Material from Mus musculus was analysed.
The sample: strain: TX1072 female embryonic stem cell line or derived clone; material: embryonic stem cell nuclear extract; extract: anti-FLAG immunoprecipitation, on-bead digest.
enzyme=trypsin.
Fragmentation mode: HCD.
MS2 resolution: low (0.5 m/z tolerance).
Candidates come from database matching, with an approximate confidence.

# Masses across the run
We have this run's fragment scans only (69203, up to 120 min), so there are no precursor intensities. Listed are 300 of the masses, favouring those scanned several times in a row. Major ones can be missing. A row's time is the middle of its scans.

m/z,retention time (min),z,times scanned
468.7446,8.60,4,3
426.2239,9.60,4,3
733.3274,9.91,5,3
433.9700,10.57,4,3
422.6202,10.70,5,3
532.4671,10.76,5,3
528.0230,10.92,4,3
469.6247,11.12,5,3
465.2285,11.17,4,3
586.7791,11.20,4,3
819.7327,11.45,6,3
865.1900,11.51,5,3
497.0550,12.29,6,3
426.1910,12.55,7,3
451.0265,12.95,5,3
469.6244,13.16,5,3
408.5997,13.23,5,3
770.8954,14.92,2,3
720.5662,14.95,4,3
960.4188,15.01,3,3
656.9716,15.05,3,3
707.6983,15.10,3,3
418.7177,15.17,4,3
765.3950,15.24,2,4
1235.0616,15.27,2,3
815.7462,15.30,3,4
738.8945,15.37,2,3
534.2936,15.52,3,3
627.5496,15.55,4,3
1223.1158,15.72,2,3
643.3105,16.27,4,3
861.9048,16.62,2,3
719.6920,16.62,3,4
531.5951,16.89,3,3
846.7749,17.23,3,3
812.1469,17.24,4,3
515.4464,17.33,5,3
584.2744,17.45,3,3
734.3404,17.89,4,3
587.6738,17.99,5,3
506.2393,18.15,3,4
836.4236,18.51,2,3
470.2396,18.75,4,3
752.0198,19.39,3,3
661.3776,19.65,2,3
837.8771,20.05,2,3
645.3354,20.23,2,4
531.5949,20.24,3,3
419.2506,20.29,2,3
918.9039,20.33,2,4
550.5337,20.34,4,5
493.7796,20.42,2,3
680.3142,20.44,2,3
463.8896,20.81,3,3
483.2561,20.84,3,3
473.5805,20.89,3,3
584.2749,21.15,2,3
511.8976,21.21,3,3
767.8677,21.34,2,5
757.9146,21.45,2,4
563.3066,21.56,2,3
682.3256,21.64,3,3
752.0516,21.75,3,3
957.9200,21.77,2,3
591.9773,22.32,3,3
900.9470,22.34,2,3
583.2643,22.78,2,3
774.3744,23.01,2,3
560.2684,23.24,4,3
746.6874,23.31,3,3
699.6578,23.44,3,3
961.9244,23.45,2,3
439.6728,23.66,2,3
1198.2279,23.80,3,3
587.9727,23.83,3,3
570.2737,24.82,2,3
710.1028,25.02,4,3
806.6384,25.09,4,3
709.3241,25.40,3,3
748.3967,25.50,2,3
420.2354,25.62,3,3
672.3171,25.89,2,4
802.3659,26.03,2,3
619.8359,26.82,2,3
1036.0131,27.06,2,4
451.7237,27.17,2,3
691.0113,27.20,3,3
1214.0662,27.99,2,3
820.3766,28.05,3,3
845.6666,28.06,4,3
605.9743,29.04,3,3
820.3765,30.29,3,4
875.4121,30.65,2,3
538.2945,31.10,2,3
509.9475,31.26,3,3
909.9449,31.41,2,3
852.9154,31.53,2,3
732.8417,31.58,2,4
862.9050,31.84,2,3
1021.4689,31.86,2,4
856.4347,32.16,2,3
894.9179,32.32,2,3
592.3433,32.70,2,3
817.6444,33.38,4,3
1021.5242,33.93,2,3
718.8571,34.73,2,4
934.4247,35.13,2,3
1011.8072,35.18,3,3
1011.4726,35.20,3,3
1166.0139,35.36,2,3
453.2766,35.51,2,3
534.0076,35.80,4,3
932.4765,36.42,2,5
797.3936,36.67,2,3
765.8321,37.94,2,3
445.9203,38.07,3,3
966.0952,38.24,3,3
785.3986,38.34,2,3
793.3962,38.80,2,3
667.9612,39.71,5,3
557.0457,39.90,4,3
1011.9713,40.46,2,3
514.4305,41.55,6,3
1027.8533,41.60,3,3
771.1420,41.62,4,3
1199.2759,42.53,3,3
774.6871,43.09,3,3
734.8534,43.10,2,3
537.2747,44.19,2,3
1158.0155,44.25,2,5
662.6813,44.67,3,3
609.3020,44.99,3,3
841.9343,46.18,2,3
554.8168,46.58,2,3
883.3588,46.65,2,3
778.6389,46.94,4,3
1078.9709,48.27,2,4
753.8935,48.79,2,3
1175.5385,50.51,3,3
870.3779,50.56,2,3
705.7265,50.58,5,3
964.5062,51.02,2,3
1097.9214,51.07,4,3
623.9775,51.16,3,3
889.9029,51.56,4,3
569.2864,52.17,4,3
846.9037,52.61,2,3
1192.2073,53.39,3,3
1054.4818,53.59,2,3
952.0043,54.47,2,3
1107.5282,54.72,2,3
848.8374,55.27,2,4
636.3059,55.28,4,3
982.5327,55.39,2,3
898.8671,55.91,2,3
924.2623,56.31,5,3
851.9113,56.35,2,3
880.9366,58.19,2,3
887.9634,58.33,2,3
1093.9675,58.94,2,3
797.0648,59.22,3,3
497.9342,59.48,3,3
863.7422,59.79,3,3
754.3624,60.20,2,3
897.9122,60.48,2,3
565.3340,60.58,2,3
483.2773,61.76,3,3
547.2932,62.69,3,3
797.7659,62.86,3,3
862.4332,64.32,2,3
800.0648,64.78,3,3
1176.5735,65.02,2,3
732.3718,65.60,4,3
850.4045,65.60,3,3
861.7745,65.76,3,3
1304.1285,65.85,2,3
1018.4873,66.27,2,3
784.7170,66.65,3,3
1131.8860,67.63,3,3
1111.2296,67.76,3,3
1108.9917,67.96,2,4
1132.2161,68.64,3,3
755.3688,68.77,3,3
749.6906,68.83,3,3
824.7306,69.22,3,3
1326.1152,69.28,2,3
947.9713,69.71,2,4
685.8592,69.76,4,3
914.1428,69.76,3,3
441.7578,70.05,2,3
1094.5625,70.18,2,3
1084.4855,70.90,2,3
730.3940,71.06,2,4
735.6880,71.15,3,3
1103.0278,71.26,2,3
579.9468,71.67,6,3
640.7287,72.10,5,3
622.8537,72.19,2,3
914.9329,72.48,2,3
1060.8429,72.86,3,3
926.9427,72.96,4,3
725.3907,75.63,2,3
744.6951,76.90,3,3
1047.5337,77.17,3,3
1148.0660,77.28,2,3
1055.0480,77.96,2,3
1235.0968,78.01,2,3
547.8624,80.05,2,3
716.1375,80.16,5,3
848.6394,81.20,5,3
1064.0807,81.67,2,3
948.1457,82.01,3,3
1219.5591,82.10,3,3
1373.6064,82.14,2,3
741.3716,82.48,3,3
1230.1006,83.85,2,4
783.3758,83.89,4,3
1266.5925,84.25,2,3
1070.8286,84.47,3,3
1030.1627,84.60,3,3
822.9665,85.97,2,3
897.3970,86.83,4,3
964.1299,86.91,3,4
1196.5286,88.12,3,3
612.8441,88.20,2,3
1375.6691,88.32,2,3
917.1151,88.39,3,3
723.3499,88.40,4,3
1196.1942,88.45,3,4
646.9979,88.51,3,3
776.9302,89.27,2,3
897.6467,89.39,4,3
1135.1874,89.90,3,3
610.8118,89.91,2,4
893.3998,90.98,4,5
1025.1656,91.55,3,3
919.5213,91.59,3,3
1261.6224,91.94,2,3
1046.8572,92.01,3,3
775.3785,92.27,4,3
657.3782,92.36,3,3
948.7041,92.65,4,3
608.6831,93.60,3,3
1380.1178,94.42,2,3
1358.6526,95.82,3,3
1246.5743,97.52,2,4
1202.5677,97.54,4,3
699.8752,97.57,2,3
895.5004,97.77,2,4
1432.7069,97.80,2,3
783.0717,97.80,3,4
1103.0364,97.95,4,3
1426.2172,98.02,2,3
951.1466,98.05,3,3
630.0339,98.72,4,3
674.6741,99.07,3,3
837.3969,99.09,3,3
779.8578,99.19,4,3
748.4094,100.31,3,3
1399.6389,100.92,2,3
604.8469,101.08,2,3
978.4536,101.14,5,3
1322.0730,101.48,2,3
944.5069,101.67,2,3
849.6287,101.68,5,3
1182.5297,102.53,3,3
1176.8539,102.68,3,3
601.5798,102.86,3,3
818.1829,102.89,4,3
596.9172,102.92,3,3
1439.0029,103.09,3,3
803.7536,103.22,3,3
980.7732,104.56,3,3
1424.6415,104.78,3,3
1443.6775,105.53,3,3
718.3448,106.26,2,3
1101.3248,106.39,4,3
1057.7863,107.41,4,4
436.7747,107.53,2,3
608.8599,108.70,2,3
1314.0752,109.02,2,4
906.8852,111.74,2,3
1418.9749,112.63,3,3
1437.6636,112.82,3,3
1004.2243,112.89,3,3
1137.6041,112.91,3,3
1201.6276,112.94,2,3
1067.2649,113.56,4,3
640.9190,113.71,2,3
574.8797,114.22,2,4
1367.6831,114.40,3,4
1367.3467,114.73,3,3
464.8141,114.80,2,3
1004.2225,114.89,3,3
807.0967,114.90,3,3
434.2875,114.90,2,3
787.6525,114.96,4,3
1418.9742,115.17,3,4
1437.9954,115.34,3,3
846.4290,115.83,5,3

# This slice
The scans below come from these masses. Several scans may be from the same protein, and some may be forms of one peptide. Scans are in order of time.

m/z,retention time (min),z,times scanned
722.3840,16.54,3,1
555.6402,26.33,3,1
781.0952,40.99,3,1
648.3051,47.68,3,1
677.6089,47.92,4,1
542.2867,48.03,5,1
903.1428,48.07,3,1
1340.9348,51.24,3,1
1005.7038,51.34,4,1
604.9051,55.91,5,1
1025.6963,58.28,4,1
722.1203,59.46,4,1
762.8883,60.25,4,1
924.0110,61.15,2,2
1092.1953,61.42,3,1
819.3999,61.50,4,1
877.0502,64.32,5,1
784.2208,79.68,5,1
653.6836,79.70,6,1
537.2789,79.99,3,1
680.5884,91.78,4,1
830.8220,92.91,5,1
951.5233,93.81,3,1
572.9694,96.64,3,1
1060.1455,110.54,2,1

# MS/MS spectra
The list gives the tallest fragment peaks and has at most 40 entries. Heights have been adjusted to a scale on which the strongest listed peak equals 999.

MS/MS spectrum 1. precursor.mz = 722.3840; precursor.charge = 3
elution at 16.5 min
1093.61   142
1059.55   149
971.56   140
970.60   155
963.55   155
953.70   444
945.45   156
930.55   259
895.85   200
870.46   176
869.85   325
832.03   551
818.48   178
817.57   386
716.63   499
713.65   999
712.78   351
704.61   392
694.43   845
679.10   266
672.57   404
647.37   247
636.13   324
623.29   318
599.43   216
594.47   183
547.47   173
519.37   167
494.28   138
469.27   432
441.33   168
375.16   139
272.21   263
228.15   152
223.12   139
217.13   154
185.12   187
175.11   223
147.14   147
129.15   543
Rank 1: MKDKGEIAQAYIGLKETNR
Chance of being right: 99%
Protein: Unconventional myosin-Va (Myo5a, Q99104)
Annotated peaks: {"175.11": "y1", "375.16": "b3", "469.27": "b13+++", "519.37": "y4", "547.47": "y9++", "636.13": "y17+++", "647.37": "y5", "679.10": "y18+++", "694.43": "b13-H2O++", "716.63": "p-H2O+++", "817.57": "y7", "818.48": "y7 iso1", "832.03": "y15++", "895.85": "y16++", "930.55": "y8", "953.70": "y17++", "1093.61": "y9"}

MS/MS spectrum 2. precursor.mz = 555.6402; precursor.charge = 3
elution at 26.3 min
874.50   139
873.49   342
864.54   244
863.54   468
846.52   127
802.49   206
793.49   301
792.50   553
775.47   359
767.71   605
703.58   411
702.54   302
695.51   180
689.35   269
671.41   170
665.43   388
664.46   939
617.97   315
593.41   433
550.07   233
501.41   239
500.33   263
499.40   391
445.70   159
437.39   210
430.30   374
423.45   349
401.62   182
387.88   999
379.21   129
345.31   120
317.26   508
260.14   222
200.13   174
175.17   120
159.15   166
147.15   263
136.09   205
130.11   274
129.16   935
Against scan 1, this peptide measures about 500.23 Da lighter. Moved by the same mass: that scan's y5 to 147.15 (y1 here), y7 to 317.26 (y3 here), y8 to 430.30 (y4 here), y9 to 593.41 (y5 here).
Rank 1: MKDKGEIAQAYIGLK
Chance of being right: 99%
Protein: Unconventional myosin-Va (Myo5a, Q99104)
Annotated peaks: {"129.16": "y1-H2O", "136.09": "Y immonium", "147.15": "y1", "159.15": "y3++", "260.14": "b2 or y2", "317.26": "y3", "345.31": "b6++", "401.62": "b7++", "430.30": "y4", "437.39": "b8++", "593.41": "y5", "664.46": "y6", "665.43": "y6 iso1", "671.41": "b6-H2O", "689.35": "b6", "703.58": "y13++ or b13++", "767.71": "y14++", "792.50": "y7", "793.49": "y7 iso1", "802.49": "b7", "846.52": "y8-NH3", "863.54": "y8", "864.54": "y8 iso1", "873.49": "b8", "874.50": "b8 iso1"}

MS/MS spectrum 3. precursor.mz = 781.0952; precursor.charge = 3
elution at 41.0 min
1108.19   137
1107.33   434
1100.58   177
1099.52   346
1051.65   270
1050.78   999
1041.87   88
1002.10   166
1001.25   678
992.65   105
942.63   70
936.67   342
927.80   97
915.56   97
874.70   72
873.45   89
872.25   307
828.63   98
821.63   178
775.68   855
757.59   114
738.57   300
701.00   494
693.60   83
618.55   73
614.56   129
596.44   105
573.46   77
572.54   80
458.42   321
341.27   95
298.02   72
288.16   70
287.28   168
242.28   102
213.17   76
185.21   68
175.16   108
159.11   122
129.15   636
Rank 1: KLVEETKQLELDLNDERLR
Chance of being right: 99%
Protein: Unconventional myosin-Va (Myo5a, Q99104)
Annotated peaks: {"175.16": "y1", "242.28": "b2", "287.28": "y4++", "341.27": "b3", "458.42": "y7++", "572.54": "y9++", "693.60": "y11++", "701.00": "y17+++", "738.57": "y18+++", "757.59": "y12++", "821.63": "y13++", "828.63": "b7", "872.25": "y14++", "915.56": "y7", "927.80": "y15-H2O++", "936.67": "y15++", "1001.25": "y16++", "1050.78": "y17++", "1107.33": "y18++"}

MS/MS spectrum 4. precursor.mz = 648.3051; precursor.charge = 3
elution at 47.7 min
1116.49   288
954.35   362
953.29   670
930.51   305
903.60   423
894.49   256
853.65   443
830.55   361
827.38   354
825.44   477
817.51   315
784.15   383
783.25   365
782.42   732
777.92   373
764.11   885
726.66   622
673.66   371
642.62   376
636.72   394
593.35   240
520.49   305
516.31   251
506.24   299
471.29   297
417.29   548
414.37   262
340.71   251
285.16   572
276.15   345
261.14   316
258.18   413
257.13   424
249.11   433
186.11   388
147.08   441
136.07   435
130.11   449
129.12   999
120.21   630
Rank 1: HFADKVEYQCEGFLEK
Chance of being right: 99%
Protein: Unconventional myosin-Va (Myo5a, Q99104)
Annotated peaks: {"120.21": "F immonium", "129.12": "y1-H2O", "136.07": "Y immonium", "147.08": "y1", "257.13": "a2", "276.15": "y2", "285.16": "b2", "340.71": "b6-H2O++", "414.37": "b7++", "471.29": "b4", "593.35": "y5", "642.62": "p-H2O+++", "777.92": "b13++", "825.44": "y7", "827.38": "b7", "894.49": "y15-H2O++", "903.60": "y15++", "953.29": "y8", "954.35": "y8 iso1", "1116.49": "y9"}

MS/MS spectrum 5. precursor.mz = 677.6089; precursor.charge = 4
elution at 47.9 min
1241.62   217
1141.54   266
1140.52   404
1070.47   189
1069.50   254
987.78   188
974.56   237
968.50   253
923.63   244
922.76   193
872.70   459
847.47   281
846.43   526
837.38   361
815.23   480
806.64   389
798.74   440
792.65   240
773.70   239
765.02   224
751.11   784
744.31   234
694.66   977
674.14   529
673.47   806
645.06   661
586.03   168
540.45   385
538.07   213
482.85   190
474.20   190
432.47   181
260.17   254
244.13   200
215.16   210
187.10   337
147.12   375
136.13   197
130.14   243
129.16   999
Rank 1: ADKYKQETDQLVSNLKEENTLLK
Chance of being right: 99%
Protein: Unconventional myosin-Va (Myo5a, Q99104)
Annotated peaks: {"129.16": "y1-H2O", "136.13": "Y immonium", "147.12": "y1", "187.10": "b2", "260.17": "y2", "432.47": "b7++", "474.20": "y4 or b12+++", "482.85": "b8++", "540.45": "b9++", "645.06": "y11++", "673.47": "p-H2O++++", "694.66": "y12++", "744.31": "y19+++", "751.11": "y13++", "798.74": "y20+++", "815.23": "y14++", "846.43": "y7", "847.47": "y7 iso1", "872.70": "y15++", "922.76": "b16-H2O++ or y16++", "974.56": "y8", "987.78": "y17++", "1069.50": "y9-H2O", "1070.47": "y9-H2O iso1"}

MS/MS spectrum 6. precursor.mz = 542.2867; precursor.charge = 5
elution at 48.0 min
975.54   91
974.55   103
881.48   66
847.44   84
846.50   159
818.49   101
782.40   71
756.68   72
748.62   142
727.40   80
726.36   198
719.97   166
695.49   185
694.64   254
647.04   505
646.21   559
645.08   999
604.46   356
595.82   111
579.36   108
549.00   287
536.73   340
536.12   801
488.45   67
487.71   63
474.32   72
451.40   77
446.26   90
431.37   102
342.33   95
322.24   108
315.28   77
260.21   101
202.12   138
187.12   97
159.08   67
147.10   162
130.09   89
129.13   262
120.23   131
The same neutral mass as scan 5, at another charge and at about the same time. The peaks in common include that scan's b2, y1, y2, y7, y8, y11++ and y12++.
Rank 1: ADKYKQETDQLVSNLKEENTLLK
Chance of being right: 99%
Protein: Unconventional myosin-Va (Myo5a, Q99104)
Annotated peaks: {"129.13": "y1-H2O", "147.10": "y1", "159.08": "a2", "187.12": "b2", "260.21": "y2", "315.28": "b3", "474.32": "y4", "487.71": "y8++", "604.46": "b10++", "645.08": "y11++", "694.64": "y12++", "846.50": "y7", "847.44": "y7 iso1", "974.55": "y8"}

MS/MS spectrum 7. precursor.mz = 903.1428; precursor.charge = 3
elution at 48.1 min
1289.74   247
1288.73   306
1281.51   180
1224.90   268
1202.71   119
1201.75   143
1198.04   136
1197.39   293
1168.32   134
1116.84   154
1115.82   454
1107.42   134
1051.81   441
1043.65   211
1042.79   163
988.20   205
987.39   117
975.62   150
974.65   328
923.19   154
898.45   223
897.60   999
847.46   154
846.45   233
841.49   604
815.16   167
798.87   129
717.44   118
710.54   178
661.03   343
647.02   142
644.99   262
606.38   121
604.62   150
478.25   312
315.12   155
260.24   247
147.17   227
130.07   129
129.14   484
Same neutral mass as scan 5, at another charge and at about the same time. Recurring here: that scan's y1, y2, y7, y8, y11++ and y14++.
Rank 1: ADKYKQETDQLVSNLKEENTLLK
Chance of being right: 99%
Protein: Unconventional myosin-Va (Myo5a, Q99104)
Annotated peaks: {"129.14": "y1-H2O", "147.17": "y1", "260.24": "y2", "315.12": "b3", "478.25": "b4", "604.62": "b10++", "606.38": "b5", "644.99": "y11++", "661.03": "b11++", "710.54": "b12++", "717.44": "y6", "815.16": "y14++", "841.49": "y21+++", "846.45": "y7", "847.46": "y7 iso1", "923.19": "y16++", "974.65": "y8", "975.62": "y8 iso1", "1042.79": "y18-H2O++", "1051.81": "y18++", "1115.82": "y19++", "1168.32": "b20++", "1197.39": "y20++", "1201.75": "y10", "1202.71": "y10 iso1", "1224.90": "b21++", "1281.51": "b22++", "1288.73": "y11", "1289.74": "y11 iso1"}

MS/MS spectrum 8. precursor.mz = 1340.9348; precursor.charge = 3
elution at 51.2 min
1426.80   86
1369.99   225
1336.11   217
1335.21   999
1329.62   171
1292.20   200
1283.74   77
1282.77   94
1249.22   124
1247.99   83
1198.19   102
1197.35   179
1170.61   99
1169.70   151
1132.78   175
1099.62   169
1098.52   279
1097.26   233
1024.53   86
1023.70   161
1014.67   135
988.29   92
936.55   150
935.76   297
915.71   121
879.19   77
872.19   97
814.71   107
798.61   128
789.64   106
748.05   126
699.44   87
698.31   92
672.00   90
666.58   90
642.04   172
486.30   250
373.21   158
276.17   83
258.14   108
Rank 1: RTDSTHSSNESEYTFSSEFAETEDIAPRTEEPIEK as its M+1 isotope
Chance of being right: 45%
Alternatives: RTDSTHSSN[Deamidated]ESEYTFSSEFAETEDIAPRTEEPIEK, probability 35%; anything else, probability 20%
Protein: Unconventional myosin-Va (Myo5a, Q99104), if the peptide is right
Annotated peaks (top candidate): {"258.14": "b2", "276.17": "y2", "373.21": "b3", "486.30": "y4", "642.04": "y11++", "666.58": "b12++", "698.31": "b6", "748.05": "b13++", "798.61": "b14++ or b21+++", "814.71": "y14++", "872.19": "b15++ or b8", "879.19": "y15++", "915.71": "b16++", "988.29": "y17++", "1023.70": "b18++", "1097.26": "b19++", "1098.52": "y9", "1099.62": "y9 iso1", "1132.78": "b20++", "1169.70": "y10", "1170.61": "y10 iso1", "1197.35": "b21++", "1247.99": "b22++", "1282.77": "y11", "1283.74": "y11 iso1", "1292.20": "b34+++", "1369.99": "b24++"}

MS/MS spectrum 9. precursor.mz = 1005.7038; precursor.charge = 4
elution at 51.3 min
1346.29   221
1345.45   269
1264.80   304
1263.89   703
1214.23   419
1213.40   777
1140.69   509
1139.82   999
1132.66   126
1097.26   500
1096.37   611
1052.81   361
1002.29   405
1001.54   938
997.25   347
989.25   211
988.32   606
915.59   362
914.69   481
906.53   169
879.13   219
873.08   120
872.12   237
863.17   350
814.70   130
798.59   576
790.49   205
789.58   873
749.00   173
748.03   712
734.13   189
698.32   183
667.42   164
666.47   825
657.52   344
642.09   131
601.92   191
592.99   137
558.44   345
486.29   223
Rank 1: RTDSTHSSNESEYTFSSEFAETEDIAPRTEEPIEK
Chance of being right: 99%
Protein: Unconventional myosin-Va (Myo5a, Q99104)
Annotated peaks: {"486.29": "y4", "558.44": "b10++", "601.92": "b11++", "642.09": "y11++", "666.47": "b12++", "698.32": "b6", "748.03": "b13++", "798.59": "b14++ or b21+++", "814.70": "y14++", "872.12": "b15++", "879.13": "y15++", "914.69": "y16++", "988.32": "y17++", "1001.54": "y8", "1052.81": "y18++", "1096.37": "y19++", "1132.66": "b20++", "1139.82": "y20++", "1213.40": "y21++", "1263.89": "y22++", "1345.45": "y23++"}

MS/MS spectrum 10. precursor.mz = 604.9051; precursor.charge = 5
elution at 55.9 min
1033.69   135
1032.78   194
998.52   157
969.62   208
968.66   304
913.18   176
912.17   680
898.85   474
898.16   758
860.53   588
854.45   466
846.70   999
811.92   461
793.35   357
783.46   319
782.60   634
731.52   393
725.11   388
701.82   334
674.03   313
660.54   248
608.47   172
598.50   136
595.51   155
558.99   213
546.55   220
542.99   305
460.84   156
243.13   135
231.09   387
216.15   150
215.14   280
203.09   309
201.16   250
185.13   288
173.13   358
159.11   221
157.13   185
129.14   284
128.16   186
Rank 1: VTELEQEKQLMQDELDRKEEQVFR
Chance of being right: 99%
Protein: Unconventional myosin-Va (Myo5a, Q99104)
Annotated peaks: {"157.13": "y1-H2O", "173.13": "a2", "201.16": "b2", "546.55": "y8++", "608.47": "y14+++", "725.11": "y11++", "731.52": "y17+++", "782.60": "y12++", "846.70": "y13++", "860.53": "y20+++", "898.16": "y21+++", "912.17": "y14++", "968.66": "y15++", "1032.78": "y16++"}

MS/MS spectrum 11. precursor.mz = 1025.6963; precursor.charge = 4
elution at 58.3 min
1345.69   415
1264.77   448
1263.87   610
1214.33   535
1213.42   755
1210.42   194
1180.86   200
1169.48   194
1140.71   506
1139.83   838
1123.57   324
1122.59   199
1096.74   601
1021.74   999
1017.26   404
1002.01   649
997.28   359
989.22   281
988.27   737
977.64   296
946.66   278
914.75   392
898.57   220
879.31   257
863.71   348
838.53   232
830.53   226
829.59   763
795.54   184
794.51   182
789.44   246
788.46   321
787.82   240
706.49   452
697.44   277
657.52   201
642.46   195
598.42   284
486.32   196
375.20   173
Rank 1: RTDSTHSS[Phospho]NESEYTFSSEFAETEDIAPRTEEPIEK
Chance of being right: 20%
Alternatives: RTDSTHS[Phospho]SNESEYTFSSEFAETEDIAPRTEEPIEK, probability 20%; RTDS[Phospho]THSSNESEYTFSSEFAETEDIAPRTEEPIEK, probability 20%; RTDSTHSSNES[Phospho]EYTFSSEFAETEDIAPRTEEPIEK, probability 15%; anything else, probability 25%
Protein: Unconventional myosin-Va (Myo5a, Q99104), if the peptide is right
Annotated peaks (top candidate): {"486.32": "y4", "598.42": "b10++ or y5-NH3", "657.52": "b12-H3PO4++", "706.49": "b12++", "787.82": "b13++", "838.53": "b14++", "879.31": "y15++", "914.75": "y16++", "988.27": "y17++", "1123.57": "b20-H3PO4++", "1139.83": "y20++", "1169.48": "y10", "1180.86": "y30+++", "1213.42": "y21++", "1263.87": "y22++"}

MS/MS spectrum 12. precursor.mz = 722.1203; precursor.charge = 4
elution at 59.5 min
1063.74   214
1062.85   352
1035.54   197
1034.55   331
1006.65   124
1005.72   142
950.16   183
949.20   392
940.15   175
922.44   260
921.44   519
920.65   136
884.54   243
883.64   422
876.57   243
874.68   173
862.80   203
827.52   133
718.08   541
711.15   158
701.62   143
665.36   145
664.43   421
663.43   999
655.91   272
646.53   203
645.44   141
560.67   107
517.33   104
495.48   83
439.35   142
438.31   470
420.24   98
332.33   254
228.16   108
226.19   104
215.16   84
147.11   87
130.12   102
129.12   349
Rank 1: LEERYDDLKEEMTLMLNVPKPGHK
Chance of being right: 99%
Protein: Unconventional myosin-Va (Myo5a, Q99104)
Annotated peaks: {"129.12": "y1-H2O", "147.11": "y1", "215.16": "a2", "332.33": "y6++", "420.24": "y4-H2O", "438.31": "y4", "439.35": "y4 iso1", "495.48": "y9++", "645.44": "y6-H2O", "646.53": "b10++", "655.91": "y17+++", "663.43": "y6", "664.43": "y6 iso1", "711.15": "b11++", "874.68": "b14-H2O++", "876.57": "y8", "883.64": "b14++", "921.44": "b7", "922.44": "b7 iso1", "940.15": "b15-H2O++", "949.20": "b15++", "1005.72": "b16++", "1034.55": "b8", "1035.54": "b8 iso1", "1062.85": "b17++"}

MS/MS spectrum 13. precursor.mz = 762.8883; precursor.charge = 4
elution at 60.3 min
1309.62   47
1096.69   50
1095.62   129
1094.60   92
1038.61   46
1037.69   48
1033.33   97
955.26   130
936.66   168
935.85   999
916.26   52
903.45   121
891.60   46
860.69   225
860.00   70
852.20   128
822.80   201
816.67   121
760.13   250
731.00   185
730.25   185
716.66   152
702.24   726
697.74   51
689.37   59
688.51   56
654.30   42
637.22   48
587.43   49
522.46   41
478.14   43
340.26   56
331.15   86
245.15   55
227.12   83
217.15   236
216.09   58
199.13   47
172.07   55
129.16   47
Rank 1: MLPELFQDDEKAISPTSATSSGRTPLTR
Chance of being right: 99%
Protein: Unconventional myosin-Va (Myo5a, Q99104)
Annotated peaks: {"217.15": "a2", "227.12": "b2-H2O", "245.15": "b2", "478.14": "y14+++", "587.43": "y5", "654.30": "y19+++", "716.66": "y14++", "731.00": "y21+++", "760.13": "y15++", "816.67": "y16++", "822.80": "y23+++", "852.20": "y17++", "903.45": "y25+++", "916.26": "y18++", "935.85": "y26+++", "1095.62": "y21++"}

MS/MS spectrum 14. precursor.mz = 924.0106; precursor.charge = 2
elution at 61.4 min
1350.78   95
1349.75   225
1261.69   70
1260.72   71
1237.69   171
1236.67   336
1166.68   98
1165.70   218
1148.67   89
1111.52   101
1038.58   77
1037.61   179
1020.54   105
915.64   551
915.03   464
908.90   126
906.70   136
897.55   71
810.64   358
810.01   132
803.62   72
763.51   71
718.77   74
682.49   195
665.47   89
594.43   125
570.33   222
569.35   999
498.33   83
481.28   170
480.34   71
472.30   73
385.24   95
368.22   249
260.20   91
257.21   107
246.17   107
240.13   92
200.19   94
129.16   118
Rank 1: QQQLLAQNLQLPPEAR
Chance of being right: 99%
Protein: Unconventional myosin-Va (Myo5a, Q99104)
Annotated peaks: {"240.13": "b2-NH3", "246.17": "y2", "257.21": "b2", "368.22": "b3-NH3", "385.24": "b3", "472.30": "y4", "480.34": "b4-H2O", "481.28": "b4-NH3", "498.33": "b4", "569.35": "y5", "570.33": "y5 iso1", "594.43": "b5-NH3", "665.47": "b6-NH3 or y6-NH3", "682.49": "y6 or b6", "810.64": "y7 or b7", "915.03": "p-H2O++", "1020.54": "b9-NH3 or y9-NH3", "1037.61": "y9 or b9", "1148.67": "b10-NH3 or y10-NH3", "1165.70": "y10 or b10", "1236.67": "y11", "1237.69": "y11 iso1", "1260.72": "b11-H2O", "1349.75": "y12", "1350.78": "y12 iso1"}

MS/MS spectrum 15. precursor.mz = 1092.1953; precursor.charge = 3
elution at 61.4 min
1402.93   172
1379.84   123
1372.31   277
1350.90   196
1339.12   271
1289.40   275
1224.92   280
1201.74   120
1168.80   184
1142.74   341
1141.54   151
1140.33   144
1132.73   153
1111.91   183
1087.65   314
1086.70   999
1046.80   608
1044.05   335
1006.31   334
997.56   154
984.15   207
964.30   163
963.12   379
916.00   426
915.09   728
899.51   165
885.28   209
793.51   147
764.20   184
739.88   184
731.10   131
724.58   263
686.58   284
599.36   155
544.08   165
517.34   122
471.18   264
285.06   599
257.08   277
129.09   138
Rank 1: HFADKVEYQCEGFLEKNKDTVFEEQIK
Chance of being right: 90%
Protein: Unconventional myosin-Va (Myo5a, Q99104)
Annotated peaks: {"129.09": "y1-H2O", "257.08": "a2", "285.06": "b2", "471.18": "b4", "517.34": "y4", "599.36": "b5", "739.88": "y12++", "793.51": "y6", "963.12": "y16++ or b16++", "997.56": "y25+++", "1046.80": "y26+++", "1132.73": "b19-H2O++", "1141.54": "b19++", "1142.74": "y19++", "1224.92": "y20++", "1289.40": "y21++", "1339.12": "y22++", "1350.90": "y11", "1379.84": "b23++", "1402.93": "y23++"}

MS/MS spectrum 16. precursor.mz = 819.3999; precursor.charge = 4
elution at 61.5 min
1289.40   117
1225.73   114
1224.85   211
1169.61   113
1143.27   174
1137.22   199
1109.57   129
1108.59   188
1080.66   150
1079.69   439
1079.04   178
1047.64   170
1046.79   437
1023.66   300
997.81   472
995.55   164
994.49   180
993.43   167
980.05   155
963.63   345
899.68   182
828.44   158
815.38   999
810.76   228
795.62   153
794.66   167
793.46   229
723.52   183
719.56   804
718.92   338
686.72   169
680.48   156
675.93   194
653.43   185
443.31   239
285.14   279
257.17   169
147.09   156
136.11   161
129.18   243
The same neutral mass as scan 15, in a different charge state and at about the same time. Recurring here: scan 15's b2, y6, y20++, y21++, y25+++ and y26+++.
Rank 1: HFADKVEYQCEGFLEKNKDTVFEEQIK
Chance of being right: 99%
Protein: Unconventional myosin-Va (Myo5a, Q99104)
Annotated peaks: {"129.18": "y1-H2O", "136.11": "Y immonium", "147.09": "y1", "257.17": "a2", "285.14": "b2", "443.31": "a4", "675.93": "b11++ or y11++", "680.48": "b6-H2O or b17+++", "793.46": "y6", "828.44": "b21+++", "993.43": "y8", "997.81": "y25+++", "1046.79": "y26+++", "1079.04": "y18++", "1108.59": "y9", "1109.57": "y9 iso1", "1143.27": "y19++", "1224.85": "y20++", "1289.40": "y21++"}

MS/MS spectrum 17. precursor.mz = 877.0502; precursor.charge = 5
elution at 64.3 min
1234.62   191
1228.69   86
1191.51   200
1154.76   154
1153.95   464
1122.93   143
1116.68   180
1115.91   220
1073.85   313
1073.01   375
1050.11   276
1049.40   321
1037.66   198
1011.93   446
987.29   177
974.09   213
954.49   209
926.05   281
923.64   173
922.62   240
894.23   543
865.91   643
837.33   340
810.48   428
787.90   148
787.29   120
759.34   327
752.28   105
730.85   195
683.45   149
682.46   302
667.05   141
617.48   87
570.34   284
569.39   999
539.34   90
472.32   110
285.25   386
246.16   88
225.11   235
Compared with scan 14, this peptide measures about 2534.21 Da heavier. Recurring here: scan 14's y2, y4 and y5.
Rank 1: SHENEAEALRGEIQSLKEENNRQQQLLAQNLQLPPEAR
Chance of being right: 90%
Protein: Unconventional myosin-Va (Myo5a, Q99104)
Annotated peaks: {"225.11": "b2", "246.16": "y2", "285.25": "y5++", "472.32": "y4", "569.39": "y5", "570.34": "y5 iso1", "682.46": "y6", "683.45": "y6 iso1", "810.48": "y7", "974.09": "b25+++", "1011.93": "b26+++ or b18++", "1037.66": "y9", "1049.40": "b27+++", "1073.01": "b28+++", "1115.91": "b29+++ or y19++", "1153.95": "b30+++", "1191.51": "b31+++"}

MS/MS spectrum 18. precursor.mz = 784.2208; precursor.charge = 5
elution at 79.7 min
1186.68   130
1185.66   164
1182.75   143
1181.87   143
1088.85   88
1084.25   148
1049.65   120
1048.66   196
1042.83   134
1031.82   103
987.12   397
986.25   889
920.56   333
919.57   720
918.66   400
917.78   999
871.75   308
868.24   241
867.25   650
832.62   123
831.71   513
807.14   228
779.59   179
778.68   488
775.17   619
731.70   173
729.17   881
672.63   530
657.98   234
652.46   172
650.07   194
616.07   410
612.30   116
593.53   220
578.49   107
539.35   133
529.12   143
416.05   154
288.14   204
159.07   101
Rank 1: TGELPHLRNPDILVGENDLTALSYLHEPAVLHNLR
Chance of being right: 99%
Protein: Unconventional myosin-Va (Myo5a, Q99104)
Annotated peaks: {"159.07": "b2", "288.14": "b3 or y2", "539.35": "y4", "593.53": "y10++", "616.07": "b11++", "650.07": "y11++ or y17+++", "652.46": "y5", "657.98": "b18+++", "672.63": "b12++", "729.17": "b13++ or b20+++", "731.70": "y12++", "775.17": "y13++", "778.68": "b14++", "807.14": "b15++", "831.71": "y14++", "867.25": "y15++", "871.75": "b16++", "917.78": "y16++", "919.57": "y8", "920.56": "y8 iso1", "986.25": "b18++", "1031.82": "y18++", "1042.83": "b19++", "1048.66": "y9", "1049.65": "y9 iso1", "1084.25": "b20-H2O++", "1088.85": "y19++", "1181.87": "y21++", "1185.66": "y10", "1186.68": "y10 iso1"}

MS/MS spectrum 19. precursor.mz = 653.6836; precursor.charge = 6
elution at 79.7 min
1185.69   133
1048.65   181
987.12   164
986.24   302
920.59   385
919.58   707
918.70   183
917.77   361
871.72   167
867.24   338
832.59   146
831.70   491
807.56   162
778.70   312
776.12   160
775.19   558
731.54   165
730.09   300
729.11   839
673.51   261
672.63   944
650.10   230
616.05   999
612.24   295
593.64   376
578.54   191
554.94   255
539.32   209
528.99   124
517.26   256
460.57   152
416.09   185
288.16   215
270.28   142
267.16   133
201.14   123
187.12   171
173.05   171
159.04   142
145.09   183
The same neutral mass as scan 18, at another charge and at about the same time. Shared peaks include that scan's y9, y10, y10++, y12++, y13++, y14++, y15++ and y16++.
Rank 1: TGELPHLRNPDILVGENDLTALSYLHEPAVLHNLR
Chance of being right: 99%
Protein: Unconventional myosin-Va (Myo5a, Q99104)
Annotated peaks: {"159.04": "b2", "201.14": "b4++", "288.16": "b3 or y2", "460.57": "y8++", "539.32": "y4", "593.64": "y10++", "616.05": "b11++", "650.10": "y11++ or y17+++", "672.63": "b12++", "729.11": "b13++ or b20+++", "731.54": "y12++", "775.19": "y13++", "778.70": "b14++", "831.70": "y14++", "867.24": "y15++", "871.72": "b16++", "917.77": "y16++", "919.58": "y8", "920.59": "y8 iso1", "986.24": "b18++", "1048.65": "y9", "1185.69": "y10"}

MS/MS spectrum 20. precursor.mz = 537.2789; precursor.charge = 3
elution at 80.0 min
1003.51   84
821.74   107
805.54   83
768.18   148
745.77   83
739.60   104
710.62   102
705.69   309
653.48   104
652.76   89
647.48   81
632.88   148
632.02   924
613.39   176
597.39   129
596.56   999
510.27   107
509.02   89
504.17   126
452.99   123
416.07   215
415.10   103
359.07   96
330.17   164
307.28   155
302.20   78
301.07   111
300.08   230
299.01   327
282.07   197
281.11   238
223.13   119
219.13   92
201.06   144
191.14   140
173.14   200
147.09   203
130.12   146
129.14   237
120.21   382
Rank 1: EAFAGDDVIREFLK
Chance of being right: 99%
Protein: U3 small nucleolar RNA-associated protein 14 homolog B (Utp14b, Q6EJB6)
Annotated peaks: {"120.21": "F immonium", "129.14": "y1-H2O", "147.09": "y1", "173.14": "a2", "201.06": "b2", "330.17": "b3-H2O", "452.99": "y7++", "510.27": "y8++", "596.56": "y10++", "632.02": "y11++", "705.69": "y12++", "805.54": "y6"}

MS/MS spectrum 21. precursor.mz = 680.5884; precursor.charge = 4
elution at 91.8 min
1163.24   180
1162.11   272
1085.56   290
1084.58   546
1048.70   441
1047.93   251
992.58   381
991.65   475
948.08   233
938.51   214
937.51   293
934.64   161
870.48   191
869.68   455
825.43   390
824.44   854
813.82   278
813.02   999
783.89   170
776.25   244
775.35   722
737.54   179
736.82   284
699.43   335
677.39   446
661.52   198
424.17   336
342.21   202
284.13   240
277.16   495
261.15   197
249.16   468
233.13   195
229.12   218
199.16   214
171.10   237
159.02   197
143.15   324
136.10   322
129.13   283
Rank 1: LGILDLLDEECKMPKGTDDTWAQK
Chance of being right: 90%
Protein: Unconventional myosin-Va (Myo5a, Q99104)
Annotated peaks: {"129.13": "y1-H2O", "143.15": "a2", "159.02": "W immonium", "171.10": "b2", "199.16": "b4++", "284.13": "b3", "661.52": "y17+++", "699.43": "y18+++", "736.82": "y19+++", "737.54": "b13++", "775.35": "y20+++", "813.02": "y21+++", "869.68": "y15++ or y23+++", "991.65": "y17++", "1047.93": "y18++", "1162.11": "y20++"}

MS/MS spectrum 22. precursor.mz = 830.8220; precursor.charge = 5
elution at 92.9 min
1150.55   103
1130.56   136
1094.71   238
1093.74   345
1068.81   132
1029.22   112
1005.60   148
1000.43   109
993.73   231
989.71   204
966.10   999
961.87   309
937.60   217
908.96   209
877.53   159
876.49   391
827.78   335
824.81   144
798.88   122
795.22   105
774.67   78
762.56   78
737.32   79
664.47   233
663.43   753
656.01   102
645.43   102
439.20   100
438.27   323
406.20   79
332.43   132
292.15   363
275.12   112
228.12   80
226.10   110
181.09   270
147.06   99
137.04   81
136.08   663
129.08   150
Relative to scan 12, the neutral mass is about 1264.62 Da heavier. The peaks in common include scan 12's y1, y4, y6, y6++, y8 and y17+++.
Rank 1: YQNLLNEFSRLEERYDDLKEEMTLMLNVPKPGHK
Chance of being right: 90%
Protein: Unconventional myosin-Va (Myo5a, Q99104)
Annotated peaks: {"129.08": "y1-H2O", "136.08": "Y immonium", "147.06": "y1", "275.12": "b2-NH3", "292.15": "b2", "332.43": "y6++", "406.20": "b3", "438.27": "y4", "439.20": "y4 iso1", "645.43": "y6-H2O", "656.01": "y17+++", "663.43": "y6", "664.47": "y6 iso1", "762.56": "y7", "876.49": "y8", "877.53": "y8 iso1", "989.71": "y9", "1093.74": "b17++", "1130.56": "b27+++", "1150.55": "b18++"}

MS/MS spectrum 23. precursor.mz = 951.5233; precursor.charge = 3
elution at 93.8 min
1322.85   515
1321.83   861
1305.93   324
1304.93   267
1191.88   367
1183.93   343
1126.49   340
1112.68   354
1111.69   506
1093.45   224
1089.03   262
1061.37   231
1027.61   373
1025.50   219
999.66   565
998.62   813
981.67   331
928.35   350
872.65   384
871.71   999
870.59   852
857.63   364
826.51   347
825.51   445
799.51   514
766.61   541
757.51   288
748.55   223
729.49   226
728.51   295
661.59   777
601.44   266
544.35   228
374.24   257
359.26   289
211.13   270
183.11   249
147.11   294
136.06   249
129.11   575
Rank 1: DKNLMNSGAKETLEPLIQAAQLLQVK
Chance of being right: 99%
Protein: Unconventional myosin-Va (Myo5a, Q99104)
Annotated peaks: {"129.11": "y1-H2O", "147.11": "y1", "374.24": "y3", "661.59": "y12++ or b18+++", "728.51": "y6", "757.51": "b14-H2O++", "766.61": "b14++", "799.51": "y7", "870.59": "y8", "871.71": "b16++", "928.35": "b17++", "998.62": "y9", "999.66": "y9 iso1", "1025.50": "y19++", "1027.61": "b19++", "1111.69": "y10", "1112.68": "y10 iso1", "1126.49": "y21++", "1183.93": "b22++", "1191.88": "y22++", "1321.83": "y12", "1322.85": "y12 iso1"}

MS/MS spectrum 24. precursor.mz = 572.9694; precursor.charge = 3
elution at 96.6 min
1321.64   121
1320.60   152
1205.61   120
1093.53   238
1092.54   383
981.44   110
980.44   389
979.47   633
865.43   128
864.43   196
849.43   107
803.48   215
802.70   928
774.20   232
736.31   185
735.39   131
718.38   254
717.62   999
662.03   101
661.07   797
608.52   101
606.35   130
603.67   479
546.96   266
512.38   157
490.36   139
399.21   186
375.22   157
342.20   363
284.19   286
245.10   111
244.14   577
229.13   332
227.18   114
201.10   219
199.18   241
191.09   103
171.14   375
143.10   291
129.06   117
Relative to scan 21, this peptide measures about 1002.44 Da lighter. The peaks in common include that scan's b2, b3 and b4++. Moved by the same mass, divided by the ion's charge: that scan's y17++ to 490.36 (y8++ here), y18++ to 546.96 (y9++ here), y20++ to 661.07 (y11++ here).
Rank 1: LGILDLLDEECKMPK
Chance of being right: 99%
Protein: Unconventional myosin-Va (Myo5a, Q99104)
Annotated peaks: {"129.06": "y1-H2O", "143.10": "a2", "171.14": "b2", "199.18": "b4++", "227.18": "y2-NH3", "244.14": "y2", "284.19": "b3", "375.22": "y3", "490.36": "y8++", "512.38": "b5", "546.96": "y9++", "603.67": "y10++", "606.35": "y5", "661.07": "y11++", "717.62": "y12++", "735.39": "y6", "774.20": "y13++", "802.70": "y14++", "864.43": "y7", "865.43": "y7 iso1", "979.47": "y8", "980.44": "y8 iso1", "1092.54": "y9", "1093.53": "y9 iso1", "1205.61": "y10", "1320.60": "y11", "1321.64": "y11 iso1"}

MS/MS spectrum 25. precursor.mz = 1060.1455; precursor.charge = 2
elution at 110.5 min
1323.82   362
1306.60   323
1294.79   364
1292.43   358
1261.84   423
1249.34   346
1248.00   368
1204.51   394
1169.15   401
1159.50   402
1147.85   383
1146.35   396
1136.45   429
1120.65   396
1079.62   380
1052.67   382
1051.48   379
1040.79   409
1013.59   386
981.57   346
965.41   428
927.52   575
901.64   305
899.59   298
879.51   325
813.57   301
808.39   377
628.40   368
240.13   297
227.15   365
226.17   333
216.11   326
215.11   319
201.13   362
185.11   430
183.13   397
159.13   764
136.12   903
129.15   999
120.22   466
Rank 1: unidentified

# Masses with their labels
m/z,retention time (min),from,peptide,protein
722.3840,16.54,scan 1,MKDKGEIAQAYIGLKETNR,Myo5a
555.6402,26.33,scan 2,MKDKGEIAQAYIGLK,Myo5a
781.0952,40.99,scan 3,KLVEETKQLELDLNDERLR,Myo5a
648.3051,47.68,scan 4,HFADKVEYQCEGFLEK,Myo5a
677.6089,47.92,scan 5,ADKYKQETDQLVSNLKEENTLLK,Myo5a
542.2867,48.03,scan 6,ADKYKQETDQLVSNLKEENTLLK,Myo5a
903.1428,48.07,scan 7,ADKYKQETDQLVSNLKEENTLLK,Myo5a
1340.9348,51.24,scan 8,RTDSTHSSNESEYTFSSEFAETEDIAPRTEEPIEK as its M+1 isotope (only a guess),"Myo5a, if the peptide is right"
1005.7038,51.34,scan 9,RTDSTHSSNESEYTFSSEFAETEDIAPRTEEPIEK,Myo5a
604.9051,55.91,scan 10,VTELEQEKQLMQDELDRKEEQVFR,Myo5a
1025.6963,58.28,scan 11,RTDSTHSS[Phospho]NESEYTFSSEFAETEDIAPRTEEPIEK (only a guess),"Myo5a, if the peptide is right"
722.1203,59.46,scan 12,LEERYDDLKEEMTLMLNVPKPGHK,Myo5a
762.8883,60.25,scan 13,MLPELFQDDEKAISPTSATSSGRTPLTR,Myo5a
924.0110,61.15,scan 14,QQQLLAQNLQLPPEAR,Myo5a
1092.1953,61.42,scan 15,HFADKVEYQCEGFLEKNKDTVFEEQIK,Myo5a
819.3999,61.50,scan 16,HFADKVEYQCEGFLEKNKDTVFEEQIK,Myo5a
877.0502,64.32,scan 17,SHENEAEALRGEIQSLKEENNRQQQLLAQNLQLPPEAR,Myo5a
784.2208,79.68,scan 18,TGELPHLRNPDILVGENDLTALSYLHEPAVLHNLR,Myo5a
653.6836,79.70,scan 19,TGELPHLRNPDILVGENDLTALSYLHEPAVLHNLR,Myo5a
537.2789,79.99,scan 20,EAFAGDDVIREFLK,Utp14b
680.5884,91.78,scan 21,LGILDLLDEECKMPKGTDDTWAQK,Myo5a
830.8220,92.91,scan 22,YQNLLNEFSRLEERYDDLKEEMTLMLNVPKPGHK,Myo5a
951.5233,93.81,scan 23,DKNLMNSGAKETLEPLIQAAQLLQVK,Myo5a
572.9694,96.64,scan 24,LGILDLLDEECKMPK,Myo5a
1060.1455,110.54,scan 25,unknown,-

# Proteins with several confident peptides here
- Scans 1, 2, 3, 4, 5, 6, 7, 9, 10, 12, 13, 14, 15, 16, 17, 18, 19, 21, 22, 23 and 24: 17 peptides of Unconventional myosin-Va (Myo5a, Q99104). These scans cover residues 56-90, 503-526, 552-578, 587-614, 1013-1035, 1059-1146, 1162-1185, 1302-1320, 1332-1369 and 1730-1755 of its 1853 residues. Scans 8 and 11 may belong here too.